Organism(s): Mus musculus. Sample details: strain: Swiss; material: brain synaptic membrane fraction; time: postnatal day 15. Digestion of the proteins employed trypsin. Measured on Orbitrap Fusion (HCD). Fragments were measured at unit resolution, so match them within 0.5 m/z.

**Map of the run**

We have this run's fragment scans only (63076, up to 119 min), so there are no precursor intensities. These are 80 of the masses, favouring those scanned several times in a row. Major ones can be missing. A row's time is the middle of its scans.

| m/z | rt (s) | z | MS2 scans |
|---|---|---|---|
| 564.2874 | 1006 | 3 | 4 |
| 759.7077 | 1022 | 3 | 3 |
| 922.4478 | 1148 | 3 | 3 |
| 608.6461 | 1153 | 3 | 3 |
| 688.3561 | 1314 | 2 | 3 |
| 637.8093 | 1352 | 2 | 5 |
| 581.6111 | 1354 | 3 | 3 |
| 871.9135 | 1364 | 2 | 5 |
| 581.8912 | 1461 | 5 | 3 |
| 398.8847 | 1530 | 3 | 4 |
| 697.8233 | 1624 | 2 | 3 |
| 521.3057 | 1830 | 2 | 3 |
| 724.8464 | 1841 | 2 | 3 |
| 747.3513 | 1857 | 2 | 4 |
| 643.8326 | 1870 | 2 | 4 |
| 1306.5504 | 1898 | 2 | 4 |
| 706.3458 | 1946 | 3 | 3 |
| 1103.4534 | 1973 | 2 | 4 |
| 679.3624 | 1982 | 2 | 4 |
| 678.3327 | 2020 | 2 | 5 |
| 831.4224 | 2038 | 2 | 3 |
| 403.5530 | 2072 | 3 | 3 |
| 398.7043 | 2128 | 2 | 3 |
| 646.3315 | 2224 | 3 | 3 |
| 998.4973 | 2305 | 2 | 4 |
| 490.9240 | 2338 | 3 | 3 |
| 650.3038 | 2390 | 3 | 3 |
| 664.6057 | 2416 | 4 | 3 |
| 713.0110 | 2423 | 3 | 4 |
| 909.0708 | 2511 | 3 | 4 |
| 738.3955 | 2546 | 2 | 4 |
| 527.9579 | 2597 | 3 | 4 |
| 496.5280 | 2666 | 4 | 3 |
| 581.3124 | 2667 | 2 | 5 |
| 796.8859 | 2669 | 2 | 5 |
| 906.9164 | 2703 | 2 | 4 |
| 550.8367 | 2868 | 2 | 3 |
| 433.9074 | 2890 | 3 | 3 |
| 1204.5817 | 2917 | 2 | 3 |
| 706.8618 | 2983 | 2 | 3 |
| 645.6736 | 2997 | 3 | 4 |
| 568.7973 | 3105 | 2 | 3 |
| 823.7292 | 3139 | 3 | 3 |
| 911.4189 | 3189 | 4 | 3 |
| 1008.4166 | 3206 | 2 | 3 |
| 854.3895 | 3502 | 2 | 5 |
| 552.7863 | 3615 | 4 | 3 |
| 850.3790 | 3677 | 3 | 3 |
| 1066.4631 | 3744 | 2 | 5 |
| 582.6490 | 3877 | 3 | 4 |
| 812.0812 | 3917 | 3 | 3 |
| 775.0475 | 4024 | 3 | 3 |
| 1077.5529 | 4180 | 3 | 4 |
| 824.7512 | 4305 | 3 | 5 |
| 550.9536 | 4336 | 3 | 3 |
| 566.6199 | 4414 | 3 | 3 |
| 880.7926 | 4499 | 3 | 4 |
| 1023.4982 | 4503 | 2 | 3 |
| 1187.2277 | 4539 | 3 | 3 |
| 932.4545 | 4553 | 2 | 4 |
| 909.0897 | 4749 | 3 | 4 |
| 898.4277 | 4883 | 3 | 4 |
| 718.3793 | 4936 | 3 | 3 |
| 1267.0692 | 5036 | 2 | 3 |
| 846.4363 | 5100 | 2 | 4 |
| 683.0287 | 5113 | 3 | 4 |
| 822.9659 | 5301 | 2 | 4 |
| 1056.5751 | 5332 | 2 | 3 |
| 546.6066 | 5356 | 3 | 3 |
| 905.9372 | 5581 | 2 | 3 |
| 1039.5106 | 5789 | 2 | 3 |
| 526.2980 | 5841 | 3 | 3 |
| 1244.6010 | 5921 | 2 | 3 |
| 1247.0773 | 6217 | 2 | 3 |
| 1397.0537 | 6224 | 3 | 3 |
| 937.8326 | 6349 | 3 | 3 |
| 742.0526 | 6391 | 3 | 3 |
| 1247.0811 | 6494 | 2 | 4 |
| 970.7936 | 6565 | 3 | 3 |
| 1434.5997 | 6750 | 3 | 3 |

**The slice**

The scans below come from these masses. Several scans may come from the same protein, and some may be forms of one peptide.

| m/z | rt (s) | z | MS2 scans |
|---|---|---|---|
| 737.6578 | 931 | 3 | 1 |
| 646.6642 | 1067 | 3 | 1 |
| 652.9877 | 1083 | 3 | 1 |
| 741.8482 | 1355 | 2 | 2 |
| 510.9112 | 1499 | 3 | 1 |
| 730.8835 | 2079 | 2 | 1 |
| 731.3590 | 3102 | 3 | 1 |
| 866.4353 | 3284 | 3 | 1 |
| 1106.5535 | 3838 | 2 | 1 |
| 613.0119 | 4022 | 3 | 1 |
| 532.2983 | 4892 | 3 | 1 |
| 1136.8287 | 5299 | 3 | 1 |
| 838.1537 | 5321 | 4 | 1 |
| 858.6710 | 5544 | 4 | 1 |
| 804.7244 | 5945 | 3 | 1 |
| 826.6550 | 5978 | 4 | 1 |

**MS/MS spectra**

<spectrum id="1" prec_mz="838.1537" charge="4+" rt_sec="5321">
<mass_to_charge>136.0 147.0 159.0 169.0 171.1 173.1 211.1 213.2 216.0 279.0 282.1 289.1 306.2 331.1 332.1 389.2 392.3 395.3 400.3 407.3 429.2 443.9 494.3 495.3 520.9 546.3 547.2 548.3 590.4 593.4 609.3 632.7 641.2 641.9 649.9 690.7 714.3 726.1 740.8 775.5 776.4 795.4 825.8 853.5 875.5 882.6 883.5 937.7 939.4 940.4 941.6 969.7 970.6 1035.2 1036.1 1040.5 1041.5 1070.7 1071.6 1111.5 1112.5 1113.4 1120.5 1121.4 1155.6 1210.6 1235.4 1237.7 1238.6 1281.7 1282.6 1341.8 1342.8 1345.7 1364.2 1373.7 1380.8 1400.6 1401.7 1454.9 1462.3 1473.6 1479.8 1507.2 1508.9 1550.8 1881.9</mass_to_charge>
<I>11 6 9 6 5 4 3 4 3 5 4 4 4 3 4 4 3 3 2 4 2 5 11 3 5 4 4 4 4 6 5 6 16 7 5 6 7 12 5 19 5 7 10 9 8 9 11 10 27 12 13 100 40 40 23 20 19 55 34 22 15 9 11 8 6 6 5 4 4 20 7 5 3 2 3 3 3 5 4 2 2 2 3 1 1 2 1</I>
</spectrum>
Sequence: AGVLAGHDNRVSCLGVTDDGMAVATGSWDSFLK
How sure: firm
Lower-ranked matches: none in contention
Source protein: Guanine nucleotide-binding protein G(I)/G(S)/G(T) subunit beta-1 (Gnb1, P62874) (or a close relative)
Peak identities: 147.0 (y1), 159.0 (immonium W), 407.3 (y3), 494.3 (y4), 495.3 (y4 13C), 520.9 (y9++), 609.3 (y5), 726.1 (b15++), 775.5 (b16++), 795.4 (y6), 825.8 (b17++), 882.6 (y7), 883.5 (b18++), 939.4 (y8), 940.4 (y8 13C), 969.7 (b20++), 1035.2 (b21++), 1040.5 (y9), 1070.7 (b22++), 1111.5 (y10), 1112.5 (y10 13C), 1120.5 (b23++), 1155.6 (b24++), 1210.6 (y11), 1281.7 (y12), 1282.6 (y12 13C)

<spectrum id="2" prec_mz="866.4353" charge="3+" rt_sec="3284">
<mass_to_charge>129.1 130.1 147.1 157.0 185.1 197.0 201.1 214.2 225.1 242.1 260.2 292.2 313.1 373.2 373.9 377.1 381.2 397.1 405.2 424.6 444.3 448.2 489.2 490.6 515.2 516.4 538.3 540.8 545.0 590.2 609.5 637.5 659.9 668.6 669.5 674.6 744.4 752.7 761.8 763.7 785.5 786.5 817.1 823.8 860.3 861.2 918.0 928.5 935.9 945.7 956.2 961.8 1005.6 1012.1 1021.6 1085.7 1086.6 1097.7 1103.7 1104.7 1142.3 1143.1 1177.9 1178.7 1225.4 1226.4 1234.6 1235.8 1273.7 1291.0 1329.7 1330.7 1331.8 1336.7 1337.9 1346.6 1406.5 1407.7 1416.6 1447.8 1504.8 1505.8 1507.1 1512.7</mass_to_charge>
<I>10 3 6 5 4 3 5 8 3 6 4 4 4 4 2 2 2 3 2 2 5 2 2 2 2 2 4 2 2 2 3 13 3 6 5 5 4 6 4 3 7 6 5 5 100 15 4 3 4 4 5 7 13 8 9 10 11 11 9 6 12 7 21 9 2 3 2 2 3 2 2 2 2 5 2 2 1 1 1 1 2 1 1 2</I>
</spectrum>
Sequence: unassigned

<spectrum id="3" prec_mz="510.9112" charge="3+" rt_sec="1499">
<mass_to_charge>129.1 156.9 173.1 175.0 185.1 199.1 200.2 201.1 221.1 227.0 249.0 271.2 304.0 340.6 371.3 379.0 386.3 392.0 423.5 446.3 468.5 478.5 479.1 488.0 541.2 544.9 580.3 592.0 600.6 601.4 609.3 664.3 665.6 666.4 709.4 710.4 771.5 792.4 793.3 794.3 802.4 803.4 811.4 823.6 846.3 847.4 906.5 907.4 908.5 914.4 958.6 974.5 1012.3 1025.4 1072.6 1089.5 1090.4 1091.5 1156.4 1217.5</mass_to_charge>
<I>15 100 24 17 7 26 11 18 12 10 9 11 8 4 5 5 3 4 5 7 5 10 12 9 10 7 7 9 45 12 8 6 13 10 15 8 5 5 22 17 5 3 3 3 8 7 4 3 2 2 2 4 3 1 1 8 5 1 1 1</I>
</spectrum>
Sequence: AEIQDQHEEYIR
How sure: firm
Lower-ranked matches: none in contention
Source protein: Kinesin-like protein KIF3C (Kif3c, O35066)
Peak identities: 173.1 (a2), 175.0 (y1), 201.1 (b2), 271.2 (y2-NH3), 488.0 (y7++), 580.3 (y4), 600.6 (y9-H2O++ or y9-NH3++), 609.3 (y9++), 665.6 (y10++), 709.4 (y5), 710.4 (y5 13C), 846.3 (y6), 974.5 (y7), 1089.5 (y8), 1090.4 (y8 13C), 1217.5 (y9)

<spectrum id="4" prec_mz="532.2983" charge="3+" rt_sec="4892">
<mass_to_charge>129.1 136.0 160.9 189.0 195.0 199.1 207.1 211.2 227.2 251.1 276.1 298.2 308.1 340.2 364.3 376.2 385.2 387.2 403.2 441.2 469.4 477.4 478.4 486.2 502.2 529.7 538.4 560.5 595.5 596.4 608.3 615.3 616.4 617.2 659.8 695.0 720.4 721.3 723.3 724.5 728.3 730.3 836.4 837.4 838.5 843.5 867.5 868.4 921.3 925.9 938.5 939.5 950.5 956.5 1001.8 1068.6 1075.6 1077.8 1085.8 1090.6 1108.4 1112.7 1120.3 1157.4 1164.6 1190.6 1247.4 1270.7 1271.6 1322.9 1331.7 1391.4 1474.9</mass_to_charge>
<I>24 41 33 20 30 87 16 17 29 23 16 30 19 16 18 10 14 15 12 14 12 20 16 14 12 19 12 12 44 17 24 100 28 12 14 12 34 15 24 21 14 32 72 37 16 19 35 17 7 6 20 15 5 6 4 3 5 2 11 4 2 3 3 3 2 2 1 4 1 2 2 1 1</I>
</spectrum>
Sequence: HLIIENFIPLEEK
How sure: firm
Lower-ranked matches: none in contention
Source protein: Kinesin-like protein KIF3B (Kif3b, Q61771)
Peak identities: 129.1 (y1-H2O), 251.1 (b2), 276.1 (y2), 308.1 (y5++), 364.3 (b3), 387.2 (y3-H2O), 477.4 (b4), 486.2 (y8-H2O++), 615.3 (y5), 720.4 (b6), 721.3 (b6 13C), 728.3 (y6), 867.5 (b7), 868.4 (b7 13C), 1077.8 (b9), 1190.6 (b10)

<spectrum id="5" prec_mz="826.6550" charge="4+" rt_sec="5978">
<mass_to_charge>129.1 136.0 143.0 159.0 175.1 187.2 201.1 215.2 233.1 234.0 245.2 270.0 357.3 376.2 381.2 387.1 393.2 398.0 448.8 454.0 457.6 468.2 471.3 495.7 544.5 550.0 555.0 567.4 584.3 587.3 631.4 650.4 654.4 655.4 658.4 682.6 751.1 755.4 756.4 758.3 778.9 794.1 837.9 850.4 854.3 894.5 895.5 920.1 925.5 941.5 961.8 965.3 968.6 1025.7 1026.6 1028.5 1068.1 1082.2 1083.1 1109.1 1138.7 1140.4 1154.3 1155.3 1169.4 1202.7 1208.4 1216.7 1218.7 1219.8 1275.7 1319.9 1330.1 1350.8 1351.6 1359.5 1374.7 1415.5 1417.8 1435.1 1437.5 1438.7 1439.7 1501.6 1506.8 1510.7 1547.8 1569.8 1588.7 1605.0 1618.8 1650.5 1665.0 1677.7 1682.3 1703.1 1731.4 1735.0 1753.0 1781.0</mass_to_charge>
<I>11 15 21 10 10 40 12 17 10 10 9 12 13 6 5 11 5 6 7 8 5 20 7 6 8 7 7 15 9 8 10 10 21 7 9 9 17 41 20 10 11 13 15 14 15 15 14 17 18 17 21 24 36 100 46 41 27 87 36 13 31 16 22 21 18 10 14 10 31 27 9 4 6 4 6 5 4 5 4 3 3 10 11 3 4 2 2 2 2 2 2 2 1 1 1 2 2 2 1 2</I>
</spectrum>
Sequence: LFDLRADQELMTYSHDNIICGITSVSFSK
How sure: firm
Lower-ranked matches: none in contention
Source protein: Guanine nucleotide-binding protein G(I)/G(S)/G(T) subunit beta-1 (Gnb1, P62874)
Peak identities: 129.1 (y1-H2O), 136.0 (immonium Y), 233.1 (a2), 245.2 (b4++), 376.2 (b3), 381.2 (y3), 468.2 (y4), 567.4 (y5), 654.4 (y6), 655.4 (y6 13C), 755.4 (y7), 756.4 (y7 13C), 794.1 (b20+++), 850.4 (y8-H2O or b22+++), 854.3 (y16++), 925.5 (y9), 941.5 (b8-H2O), 968.6 (b16++), 1025.7 (b17++), 1028.5 (y10), 1082.2 (b18++), 1138.7 (b19++), 1218.7 (b21++), 1330.1 (y24++), 1350.8 (y13-H2O), 1351.6 (y13-NH3)

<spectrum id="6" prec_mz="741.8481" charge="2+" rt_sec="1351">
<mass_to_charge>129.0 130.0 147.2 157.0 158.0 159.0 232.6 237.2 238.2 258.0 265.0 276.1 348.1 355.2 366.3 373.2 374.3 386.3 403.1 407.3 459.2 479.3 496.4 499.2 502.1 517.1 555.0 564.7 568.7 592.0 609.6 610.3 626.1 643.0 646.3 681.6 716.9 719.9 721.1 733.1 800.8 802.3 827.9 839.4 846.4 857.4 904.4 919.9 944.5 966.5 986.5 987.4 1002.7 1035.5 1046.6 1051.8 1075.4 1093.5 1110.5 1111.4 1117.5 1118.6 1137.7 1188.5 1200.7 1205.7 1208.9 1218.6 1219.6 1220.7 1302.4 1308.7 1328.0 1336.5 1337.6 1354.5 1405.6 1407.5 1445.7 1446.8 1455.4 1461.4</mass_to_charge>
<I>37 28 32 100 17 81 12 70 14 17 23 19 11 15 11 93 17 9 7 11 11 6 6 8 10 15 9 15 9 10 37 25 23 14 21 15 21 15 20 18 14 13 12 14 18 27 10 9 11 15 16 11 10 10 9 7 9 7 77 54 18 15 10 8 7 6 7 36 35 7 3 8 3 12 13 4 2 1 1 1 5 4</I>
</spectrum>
Sequence: TYTMEGVRGDPEK
How sure: firm
Lower-ranked matches: none in contention
Source protein: Kinesin-like protein KIF3B (Kif3b, Q61771)
Peak identities: 129.0 (y1-H2O), 147.2 (y1), 237.2 (a2), 258.0 (y2-H2O), 265.0 (b2), 276.1 (y2), 348.1 (b3-H2O), 355.2 (y3-H2O), 366.3 (b3), 373.2 (y3), 374.3 (y3 13C), 479.3 (b4-H2O), 609.6 (y11++), 626.1 (b5), 733.1 (precursor-H2O++), 839.4 (y8-H2O), 857.4 (y8), 986.5 (y9), 987.4 (y9 13C), 1093.5 (b10-NH3), 1110.5 (b10), 1111.4 (b10 13C), 1117.5 (y10), 1118.6 (y10 13C), 1200.7 (y11-H2O), 1218.6 (y11), 1219.6 (y11 13C), 1336.5 (b12)

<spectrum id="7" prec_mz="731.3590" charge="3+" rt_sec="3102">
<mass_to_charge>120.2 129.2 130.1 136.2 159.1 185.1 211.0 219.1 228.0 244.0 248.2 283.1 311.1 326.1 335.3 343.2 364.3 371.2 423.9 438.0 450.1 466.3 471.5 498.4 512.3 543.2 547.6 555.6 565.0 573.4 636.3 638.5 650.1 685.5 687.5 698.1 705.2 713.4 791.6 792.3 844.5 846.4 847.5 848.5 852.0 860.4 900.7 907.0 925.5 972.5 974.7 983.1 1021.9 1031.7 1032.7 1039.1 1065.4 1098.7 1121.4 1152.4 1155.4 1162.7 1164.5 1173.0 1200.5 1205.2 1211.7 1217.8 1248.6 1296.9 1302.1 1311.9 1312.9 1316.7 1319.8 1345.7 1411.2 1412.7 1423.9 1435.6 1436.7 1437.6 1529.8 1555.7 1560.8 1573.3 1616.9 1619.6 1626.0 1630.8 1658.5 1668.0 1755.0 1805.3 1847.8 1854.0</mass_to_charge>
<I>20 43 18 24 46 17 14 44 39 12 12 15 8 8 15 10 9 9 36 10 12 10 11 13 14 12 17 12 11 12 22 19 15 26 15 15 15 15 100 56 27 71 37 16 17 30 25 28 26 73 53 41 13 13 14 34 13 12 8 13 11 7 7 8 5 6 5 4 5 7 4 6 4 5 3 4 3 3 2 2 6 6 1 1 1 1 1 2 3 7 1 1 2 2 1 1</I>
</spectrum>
Sequence: VQDQTGKENQAFPLWDSTK
How sure: firm
Lower-ranked matches: none in contention
Source protein: DmX-like protein 1 (Dmxl1, Q6PNC0)
Peak identities: 120.2 (immonium F), 129.2 (y1-H2O), 159.1 (immonium W), 211.0 (b2-NH3), 228.0 (b2), 248.2 (y2), 326.1 (b3-NH3), 335.3 (y3), 343.2 (b3), 423.9 (y7++), 450.1 (y4), 565.0 (b10++), 636.3 (y5), 713.4 (b13-H2O++), 846.4 (y7), 847.5 (y7 13C), 925.5 (y16++), 983.1 (y17++), 1435.6 (y12)

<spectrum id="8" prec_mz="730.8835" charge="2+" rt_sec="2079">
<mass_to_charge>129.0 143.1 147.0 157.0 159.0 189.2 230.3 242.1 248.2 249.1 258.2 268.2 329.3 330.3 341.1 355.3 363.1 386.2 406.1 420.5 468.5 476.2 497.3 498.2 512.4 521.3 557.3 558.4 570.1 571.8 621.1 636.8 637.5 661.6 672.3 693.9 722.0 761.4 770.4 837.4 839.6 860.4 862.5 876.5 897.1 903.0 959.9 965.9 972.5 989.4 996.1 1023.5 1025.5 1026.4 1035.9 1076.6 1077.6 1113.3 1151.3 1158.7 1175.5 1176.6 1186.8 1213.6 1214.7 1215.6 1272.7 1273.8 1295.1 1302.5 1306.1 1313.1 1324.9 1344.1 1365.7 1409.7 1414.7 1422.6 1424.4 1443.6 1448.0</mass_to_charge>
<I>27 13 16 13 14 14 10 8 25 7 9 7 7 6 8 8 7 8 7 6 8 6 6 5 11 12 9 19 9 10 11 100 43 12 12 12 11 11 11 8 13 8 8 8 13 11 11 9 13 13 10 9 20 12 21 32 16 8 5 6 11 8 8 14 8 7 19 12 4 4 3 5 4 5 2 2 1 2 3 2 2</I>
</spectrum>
Sequence: STPVSLDERIDTK
How sure: firm
Lower-ranked matches: none in contention
Source protein: DmX-like protein 1 (Dmxl1, Q6PNC0)
Peak identities: 129.0 (y1-H2O), 147.0 (y1), 189.2 (b2), 248.2 (y2), 258.2 (a3), 268.2 (b3-H2O), 363.1 (y3), 476.2 (y4), 636.8 (y11++), 722.0 (precursor-H2O++), 761.4 (y6), 876.5 (y7), 972.5 (y8-NH3), 1076.6 (y9), 1077.6 (y9 13C), 1158.7 (y10-NH3), 1175.5 (y10), 1176.6 (y10 13C), 1213.6 (b11), 1214.7 (b11 13C), 1272.7 (y11), 1273.8 (y11 13C)

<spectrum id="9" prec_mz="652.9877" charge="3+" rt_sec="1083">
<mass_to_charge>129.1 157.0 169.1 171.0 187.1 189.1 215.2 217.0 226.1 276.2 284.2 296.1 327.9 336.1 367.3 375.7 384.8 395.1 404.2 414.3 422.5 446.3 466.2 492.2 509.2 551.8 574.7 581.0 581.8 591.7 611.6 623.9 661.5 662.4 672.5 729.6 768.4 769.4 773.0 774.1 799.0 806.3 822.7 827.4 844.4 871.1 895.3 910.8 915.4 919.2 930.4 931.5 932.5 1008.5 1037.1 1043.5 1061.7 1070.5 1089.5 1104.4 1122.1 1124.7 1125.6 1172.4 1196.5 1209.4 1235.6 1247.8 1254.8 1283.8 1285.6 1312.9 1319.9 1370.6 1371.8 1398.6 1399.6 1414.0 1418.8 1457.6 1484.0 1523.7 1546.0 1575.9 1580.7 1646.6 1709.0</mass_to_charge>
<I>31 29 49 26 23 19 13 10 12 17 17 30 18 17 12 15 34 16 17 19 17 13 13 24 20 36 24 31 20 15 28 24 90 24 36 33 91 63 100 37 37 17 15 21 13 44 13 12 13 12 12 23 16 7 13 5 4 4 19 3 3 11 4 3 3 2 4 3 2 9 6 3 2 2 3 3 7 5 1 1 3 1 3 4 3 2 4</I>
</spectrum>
Sequence: ESPVSSSSGNQEPPAVKEK
How sure: firm
Lower-ranked matches: none in contention
Source protein: DmX-like protein 1 (Dmxl1, Q6PNC0)
Peak identities: 129.1 (y1-H2O), 189.1 (a2), 217.0 (b2), 276.2 (y2), 296.1 (b3-H2O), 384.8 (y7++), 395.1 (b4-H2O), 404.2 (y3), 581.0 (y17+++), 729.6 (y14++), 768.4 (y7), 773.0 (y15++), 822.7 (y16++), 871.1 (y17++), 915.4 (b10-NH3), 1008.5 (y9-NH3), 1043.5 (b11-NH3), 1172.4 (b12-NH3), 1196.5 (y11), 1283.8 (y12), 1370.6 (y13), 1457.6 (y14)

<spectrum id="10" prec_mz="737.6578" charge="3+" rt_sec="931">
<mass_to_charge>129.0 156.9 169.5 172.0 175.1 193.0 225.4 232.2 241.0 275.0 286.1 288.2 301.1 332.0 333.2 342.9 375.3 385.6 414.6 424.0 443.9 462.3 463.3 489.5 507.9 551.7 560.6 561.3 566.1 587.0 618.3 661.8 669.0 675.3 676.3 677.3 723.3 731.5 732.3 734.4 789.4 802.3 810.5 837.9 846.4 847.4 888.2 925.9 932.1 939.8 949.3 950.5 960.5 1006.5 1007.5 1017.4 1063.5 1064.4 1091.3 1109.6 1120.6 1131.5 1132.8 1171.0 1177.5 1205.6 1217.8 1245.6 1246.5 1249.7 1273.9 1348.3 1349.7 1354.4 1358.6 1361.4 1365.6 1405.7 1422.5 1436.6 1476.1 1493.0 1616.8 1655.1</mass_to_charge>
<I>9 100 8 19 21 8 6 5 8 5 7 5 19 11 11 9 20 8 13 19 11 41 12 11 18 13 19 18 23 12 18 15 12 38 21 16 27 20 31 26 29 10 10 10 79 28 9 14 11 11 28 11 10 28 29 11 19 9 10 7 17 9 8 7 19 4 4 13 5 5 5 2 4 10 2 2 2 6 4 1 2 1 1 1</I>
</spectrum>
Sequence: HYSSSR(cit)SGGGGGGGGCGGGGGVSSLR
How sure: good
Lower-ranked matches: none in contention
Source protein: Keratin, type I cytoskeletal 10 (KRT10, P13645, Homo sapiens) (or a close relative), a common contaminant
Peak identities: 156.9 (y1-H2O), 175.1 (y1), 288.2 (y2), 301.1 (b2), 375.3 (y3), 462.3 (y4), 463.3 (y4 13C), 489.5 (b10++), 551.7 (y14-H2O++), 560.6 (y14++), 561.3 (y5), 618.3 (y6 or y16++), 675.3 (y7), 676.3 (y7 13C), 732.3 (y8), 789.4 (y9), 846.4 (y10), 847.4 (y10 13C), 949.3 (y11 or a10), 1006.5 (y12), 1017.4 (b11-NH3), 1063.5 (y13), 1064.4 (y13 13C), 1091.3 (b12), 1120.6 (y14), 1131.5 (b13-NH3), 1177.5 (y15), 1205.6 (b14), 1365.6 (b16), 1405.7 (y19), 1422.5 (b17)

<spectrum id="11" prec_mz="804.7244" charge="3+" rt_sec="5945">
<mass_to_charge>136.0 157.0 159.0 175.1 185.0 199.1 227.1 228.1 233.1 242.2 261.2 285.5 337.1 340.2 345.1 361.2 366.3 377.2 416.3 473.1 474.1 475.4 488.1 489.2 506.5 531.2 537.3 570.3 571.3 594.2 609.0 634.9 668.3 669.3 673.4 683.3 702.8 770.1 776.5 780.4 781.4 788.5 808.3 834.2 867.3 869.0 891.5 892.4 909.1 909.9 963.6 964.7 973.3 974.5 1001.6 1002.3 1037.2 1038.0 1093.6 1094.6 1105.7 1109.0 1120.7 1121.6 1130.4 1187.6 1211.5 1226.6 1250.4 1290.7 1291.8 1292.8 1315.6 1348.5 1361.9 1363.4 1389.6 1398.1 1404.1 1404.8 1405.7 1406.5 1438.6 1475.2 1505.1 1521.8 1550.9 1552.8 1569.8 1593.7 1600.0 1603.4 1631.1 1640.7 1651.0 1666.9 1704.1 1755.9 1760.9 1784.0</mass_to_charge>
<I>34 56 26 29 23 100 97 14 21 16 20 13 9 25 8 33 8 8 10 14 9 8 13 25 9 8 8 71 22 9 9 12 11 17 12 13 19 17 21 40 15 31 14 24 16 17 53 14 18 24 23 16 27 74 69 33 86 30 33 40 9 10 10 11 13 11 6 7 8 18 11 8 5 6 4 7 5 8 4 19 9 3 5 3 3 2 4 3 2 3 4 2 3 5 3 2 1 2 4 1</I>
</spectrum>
Sequence: LLLAGYDDFNCNVWDALKADR
How sure: firm
Lower-ranked matches: none in contention
Source protein: Guanine nucleotide-binding protein G(I)/G(S)/G(T) subunit beta-1 (Gnb1, P62874)
Peak identities: 136.0 (immonium Y), 159.0 (immonium W), 175.1 (y1), 199.1 (a2), 227.1 (b2), 337.1 (y6++), 340.2 (b3), 361.2 (y3), 489.2 (y4), 537.3 (y9++), 594.2 (y10++), 668.3 (y17+++), 673.4 (y6), 702.8 (y12++), 776.5 (y13++), 788.5 (y7), 834.2 (y14++), 891.5 (y15++), 973.3 (y16++), 974.5 (y8), 1001.6 (y17++), 1037.2 (y18++), 1093.6 (y19++), 1187.6 (y10), 1290.7 (y11), 1291.8 (y11 13C), 1404.8 (y12), 1405.7 (y12 13C), 1438.6 (b13), 1666.9 (y14)

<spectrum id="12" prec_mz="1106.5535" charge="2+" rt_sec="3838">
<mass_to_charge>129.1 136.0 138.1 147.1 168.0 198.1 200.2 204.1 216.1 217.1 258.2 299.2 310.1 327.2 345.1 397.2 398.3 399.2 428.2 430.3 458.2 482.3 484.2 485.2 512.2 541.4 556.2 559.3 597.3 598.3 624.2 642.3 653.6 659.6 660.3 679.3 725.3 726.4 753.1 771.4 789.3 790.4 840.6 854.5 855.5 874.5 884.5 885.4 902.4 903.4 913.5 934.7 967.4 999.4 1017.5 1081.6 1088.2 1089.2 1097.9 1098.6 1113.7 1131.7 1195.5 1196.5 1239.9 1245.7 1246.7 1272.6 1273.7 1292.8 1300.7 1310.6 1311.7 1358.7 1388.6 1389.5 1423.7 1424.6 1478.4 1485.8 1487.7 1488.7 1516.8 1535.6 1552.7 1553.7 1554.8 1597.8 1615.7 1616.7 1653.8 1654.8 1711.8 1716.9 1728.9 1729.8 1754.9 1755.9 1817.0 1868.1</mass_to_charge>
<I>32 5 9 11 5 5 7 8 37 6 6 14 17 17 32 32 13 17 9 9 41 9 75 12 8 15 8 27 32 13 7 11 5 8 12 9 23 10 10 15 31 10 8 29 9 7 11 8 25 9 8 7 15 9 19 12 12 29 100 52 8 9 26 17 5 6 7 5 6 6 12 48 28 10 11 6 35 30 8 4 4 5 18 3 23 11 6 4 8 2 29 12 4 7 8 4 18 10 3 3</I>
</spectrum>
Sequence: SKELTTEIDNNIEQISSYK
How sure: firm
Lower-ranked matches: none in contention
Source protein: Keratin, type I cytoskeletal 10 (KRT10, P13645, Homo sapiens) (or a close relative), a common contaminant
Peak identities: 129.1 (y1-H2O), 136.0 (immonium Y), 147.1 (y1), 198.1 (b2-H2O), 216.1 (b2), 310.1 (y2), 327.2 (b3-H2O), 345.1 (b3), 397.2 (y3), 430.3 (a4), 458.2 (b4), 484.2 (y4), 485.2 (y4 13C), 541.4 (y9++ or b5-H2O), 559.3 (b5), 597.3 (y5), 598.3 (y5 13C), 642.3 (b6-H2O), 660.3 (b6), 725.3 (y6), 726.4 (y6 13C), 771.4 (b7-H2O), 789.3 (b7), 790.4 (b7 13C), 854.5 (y7), 855.5 (y7 13C), 874.5 (a8), 884.5 (b8-H2O), 902.4 (b8), 903.4 (b8 13C), 934.7 (y16++), 967.4 (y8), 999.4 (b9-H2O), 1017.5 (b9), 1081.6 (y9), 1097.9 (precursor-H2O++), 1131.7 (b10), 1195.5 (y10), 1196.5 (y10 13C), 1245.7 (b11), 1310.6 (y11), 1311.7 (y11 13C), 1358.7 (b12), 1423.7 (y12), 1424.6 (y12 13C), 1487.7 (b13), 1535.6 (y13-NH3), 1552.7 (y13), 1553.7 (y13 13C), 1597.8 (b14-H2O), 1615.7 (b14), 1616.7 (b14 13C), 1653.8 (y14), 1654.8 (y14 13C), 1711.8 (b15-NH3), 1728.9 (b15), 1729.8 (b15 13C), 1754.9 (y15), 1755.9 (y15 13C)

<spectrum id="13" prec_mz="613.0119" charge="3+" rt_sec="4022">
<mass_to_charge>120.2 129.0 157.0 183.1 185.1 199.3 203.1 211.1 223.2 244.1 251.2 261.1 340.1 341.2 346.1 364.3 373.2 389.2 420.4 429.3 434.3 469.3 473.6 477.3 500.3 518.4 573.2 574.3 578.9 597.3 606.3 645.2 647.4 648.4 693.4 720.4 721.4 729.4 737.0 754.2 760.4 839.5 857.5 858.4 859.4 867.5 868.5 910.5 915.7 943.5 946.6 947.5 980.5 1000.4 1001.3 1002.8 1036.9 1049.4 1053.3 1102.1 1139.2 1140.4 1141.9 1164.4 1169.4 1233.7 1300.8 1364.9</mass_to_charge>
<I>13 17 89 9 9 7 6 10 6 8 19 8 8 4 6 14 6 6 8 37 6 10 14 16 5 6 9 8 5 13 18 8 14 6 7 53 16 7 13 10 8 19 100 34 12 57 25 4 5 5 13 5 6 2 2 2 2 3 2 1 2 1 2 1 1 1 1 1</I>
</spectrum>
Compared with scan 4, this peptide measures about 242.14 Da heavier. Recurring here: that scan's b2, b3, b4, b6 and b7. Moved by the same mass, divided by the ion's charge: that scan's y2 to 518.4 (y4 here), y5 to 857.5 (y7 here), y5++ to 429.3 (y7++ here).
Sequence: HLIIENFIPLEEKNK
How sure: firm
Lower-ranked matches: none in contention
Source protein: Kinesin-like protein KIF3B (Kif3b, Q61771)
Peak identities: 120.2 (immonium F), 129.0 (y1-H2O), 183.1 (b3++), 223.2 (a2), 244.1 (y2-NH3), 251.2 (b2), 261.1 (y2), 346.1 (b3-H2O), 364.3 (b3), 373.2 (y9+++), 389.2 (y3), 420.4 (y7-H2O++), 429.3 (y7++), 434.3 (b7++), 477.3 (b4), 500.3 (y4-H2O), 518.4 (y4), 606.3 (b5), 647.4 (y5), 648.4 (y5 13C), 720.4 (b6), 721.4 (b6 13C), 760.4 (y6), 839.5 (y7-H2O or a7), 857.5 (y7), 858.4 (y7 13C), 867.5 (b7), 868.5 (b7 13C), 980.5 (b8)

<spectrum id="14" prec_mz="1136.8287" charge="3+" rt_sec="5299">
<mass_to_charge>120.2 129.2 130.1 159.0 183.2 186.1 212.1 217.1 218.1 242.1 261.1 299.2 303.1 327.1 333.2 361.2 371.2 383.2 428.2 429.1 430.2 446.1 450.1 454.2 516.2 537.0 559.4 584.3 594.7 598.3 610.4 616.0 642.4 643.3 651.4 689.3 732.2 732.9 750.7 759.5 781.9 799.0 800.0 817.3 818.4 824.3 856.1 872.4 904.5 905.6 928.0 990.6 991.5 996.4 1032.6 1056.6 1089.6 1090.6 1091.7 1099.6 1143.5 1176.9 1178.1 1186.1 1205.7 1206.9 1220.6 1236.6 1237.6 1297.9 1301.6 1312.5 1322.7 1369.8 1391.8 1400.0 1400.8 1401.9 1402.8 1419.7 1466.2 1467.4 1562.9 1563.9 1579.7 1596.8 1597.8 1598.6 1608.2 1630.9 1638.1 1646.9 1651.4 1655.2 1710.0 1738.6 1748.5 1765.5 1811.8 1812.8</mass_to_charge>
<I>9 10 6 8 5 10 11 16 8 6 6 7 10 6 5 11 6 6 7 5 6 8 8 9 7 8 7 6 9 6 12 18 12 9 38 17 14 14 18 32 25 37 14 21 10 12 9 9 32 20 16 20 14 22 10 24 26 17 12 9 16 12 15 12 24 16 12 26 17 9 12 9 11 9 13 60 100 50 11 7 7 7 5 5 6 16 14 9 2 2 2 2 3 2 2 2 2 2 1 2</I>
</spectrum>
Sequence: QTFTGHESDINAICFFPNGNAFATGSDDATCR at M+1
How sure: fair
Lower-ranked matches: none in contention
Source protein: Guanine nucleotide-binding protein G(I)/G(S)/G(T) subunit beta-1 (Gnb1, P62874), if the peptide is right
Peak identities: 120.2 (immonium F), 212.1 (b2-H2O), 261.1 (y2-NH3), 361.2 (y3-H2O), 450.1 (y4), 616.0 (b11++), 651.4 (b12++), 759.5 (b14++), 799.0 (y16++), 824.3 (y8), 872.4 (y17++), 996.4 (y10), 1089.6 (y21++), 1143.5 (y11), 1301.6 (b12), 1579.7 (y16-NH3), 1596.8 (y16), 1597.8 (y16 13C), 1811.8 (b16), 1812.8 (b16 13C)

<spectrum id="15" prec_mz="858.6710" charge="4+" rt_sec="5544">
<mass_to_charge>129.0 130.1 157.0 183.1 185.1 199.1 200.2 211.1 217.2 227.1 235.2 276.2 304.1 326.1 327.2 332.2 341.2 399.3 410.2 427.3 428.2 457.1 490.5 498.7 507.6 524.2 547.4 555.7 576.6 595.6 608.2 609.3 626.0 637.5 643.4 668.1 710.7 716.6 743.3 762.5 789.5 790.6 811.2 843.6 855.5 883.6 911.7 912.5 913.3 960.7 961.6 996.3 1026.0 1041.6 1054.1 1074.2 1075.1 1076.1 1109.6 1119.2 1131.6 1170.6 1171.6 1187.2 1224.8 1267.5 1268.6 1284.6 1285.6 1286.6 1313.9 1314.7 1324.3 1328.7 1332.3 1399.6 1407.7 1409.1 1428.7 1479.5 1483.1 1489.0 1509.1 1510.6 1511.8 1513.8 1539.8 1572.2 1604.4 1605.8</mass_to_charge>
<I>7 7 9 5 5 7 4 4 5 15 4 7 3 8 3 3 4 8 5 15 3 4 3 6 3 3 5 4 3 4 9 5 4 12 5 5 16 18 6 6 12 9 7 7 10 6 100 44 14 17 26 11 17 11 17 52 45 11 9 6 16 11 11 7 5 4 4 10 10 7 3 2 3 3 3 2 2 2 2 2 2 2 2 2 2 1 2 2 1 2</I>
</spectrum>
Sequence: KANIPIMDTGEN(deam)PEVPFPRDMIDLEANFEK
How sure: fair
Lower-ranked matches: KANIPIMDTGENPEVPFPRDMIDLEANFEK at M+1 (speculative); KANIPIMDTGENPEVPFPRDMIDLEAN(deam)FEK (speculative)
Source protein: V-type proton ATPase 116 kDa subunit a 1 (Atp6v0a1, Q9Z1G4)
Peak identities, assuming the first: 129.0 (y1-H2O), 183.1 (b2-NH3), 200.2 (b2), 276.2 (y2), 399.3 (a4), 410.2 (b4-NH3), 427.3 (b4), 428.2 (b4 13C), 524.2 (b5), 608.2 (y15+++ or y5), 637.5 (b6), 643.4 (b12++), 710.7 (y18-H2O+++ or y18-NH3+++), 716.6 (y18+++), 789.5 (y13++), 855.5 (a8), 883.6 (b8), 911.7 (y15++), 1026.0 (y17++), 1041.6 (b10), 1074.2 (y18++), 1131.6 (y19++), 1170.6 (b11), 1187.2 (y20-H2O++), 1224.8 (y21++), 1285.6 (b12), 1286.6 (b12 13C)

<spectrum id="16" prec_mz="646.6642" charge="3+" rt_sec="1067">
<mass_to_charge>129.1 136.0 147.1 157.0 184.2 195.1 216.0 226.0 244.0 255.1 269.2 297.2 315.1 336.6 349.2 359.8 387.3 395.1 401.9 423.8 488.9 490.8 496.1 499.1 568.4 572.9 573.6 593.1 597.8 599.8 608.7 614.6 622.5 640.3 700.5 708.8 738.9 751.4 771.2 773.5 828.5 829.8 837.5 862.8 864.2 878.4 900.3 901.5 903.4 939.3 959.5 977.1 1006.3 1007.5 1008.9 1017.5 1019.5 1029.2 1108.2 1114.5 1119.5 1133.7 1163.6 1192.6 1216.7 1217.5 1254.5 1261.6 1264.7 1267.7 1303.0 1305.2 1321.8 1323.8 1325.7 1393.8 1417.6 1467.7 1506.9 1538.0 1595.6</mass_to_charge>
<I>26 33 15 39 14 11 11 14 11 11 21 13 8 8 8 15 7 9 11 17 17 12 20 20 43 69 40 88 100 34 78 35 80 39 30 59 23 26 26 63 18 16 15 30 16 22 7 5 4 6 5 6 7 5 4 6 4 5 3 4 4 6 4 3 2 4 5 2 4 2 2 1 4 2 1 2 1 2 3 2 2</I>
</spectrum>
Sequence: unassigned

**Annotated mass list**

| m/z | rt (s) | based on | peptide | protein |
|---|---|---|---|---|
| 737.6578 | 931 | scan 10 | HYSSSR(cit)SGGGGGGGGCGGGGGVSSLR | KRT10 of Homo sapiens (or a close relative), a contaminant |
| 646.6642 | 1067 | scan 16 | unknown | - |
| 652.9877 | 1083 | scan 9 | ESPVSSSSGNQEPPAVKEK | Dmxl1 |
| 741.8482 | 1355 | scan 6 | TYTMEGVRGDPEK | Kif3b |
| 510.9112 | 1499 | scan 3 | AEIQDQHEEYIR | Kif3c |
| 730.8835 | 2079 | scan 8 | STPVSLDERIDTK | Dmxl1 |
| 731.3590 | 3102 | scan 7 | VQDQTGKENQAFPLWDSTK | Dmxl1 |
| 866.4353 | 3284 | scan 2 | unknown | - |
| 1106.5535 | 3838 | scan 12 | SKELTTEIDNNIEQISSYK | KRT10 of Homo sapiens (or a close relative), a contaminant |
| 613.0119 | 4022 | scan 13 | HLIIENFIPLEEKNK | Kif3b |
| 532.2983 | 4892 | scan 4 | HLIIENFIPLEEK | Kif3b |
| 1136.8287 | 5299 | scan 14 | QTFTGHESDINAICFFPNGNAFATGSDDATCR at M+1 (uncertain) | Gnb1, if the peptide is right |
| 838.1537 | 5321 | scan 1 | AGVLAGHDNRVSCLGVTDDGMAVATGSWDSFLK | Gnb1 (or a close relative) |
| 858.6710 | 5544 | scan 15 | KANIPIMDTGEN(deam)PEVPFPRDMIDLEANFEK (modification uncertain) | Atp6v0a1 |
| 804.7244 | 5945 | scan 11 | LLLAGYDDFNCNVWDALKADR | Gnb1 |
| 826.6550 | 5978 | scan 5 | LFDLRADQELMTYSHDNIICGITSVSFSK | Gnb1 |

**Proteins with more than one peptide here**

- Scans 1, 5 and 11: 3 peptides of Guanine nucleotide-binding protein G(I)/G(S)/G(T) subunit beta-1 (Gnb1, P62874). These scans cover residues 252-280 and 284-337 of its 340 residues. 1 of the peptides could also come from a close relative. Scan 14 may belong here too.
- Scans 4, 6 and 13: 3 peptides of Kinesin-like protein KIF3B (Kif3b, Q61771). These scans cover residues 103-115 and 584-598 of its 747 residues.
- Scans 7, 8 and 9: 3 peptides of DmX-like protein 1 (Dmxl1, Q6PNC0). These scans cover residues 889-901, 1169-1187 and 2391-2409 of its 3013 residues.
- Scans 10 and 12: 2 peptides of Keratin, type I cytoskeletal 10 (KRT10, P13645, Homo sapiens), a common contaminant. These scans cover residues 10-35 and 344-362 of its 584 residues.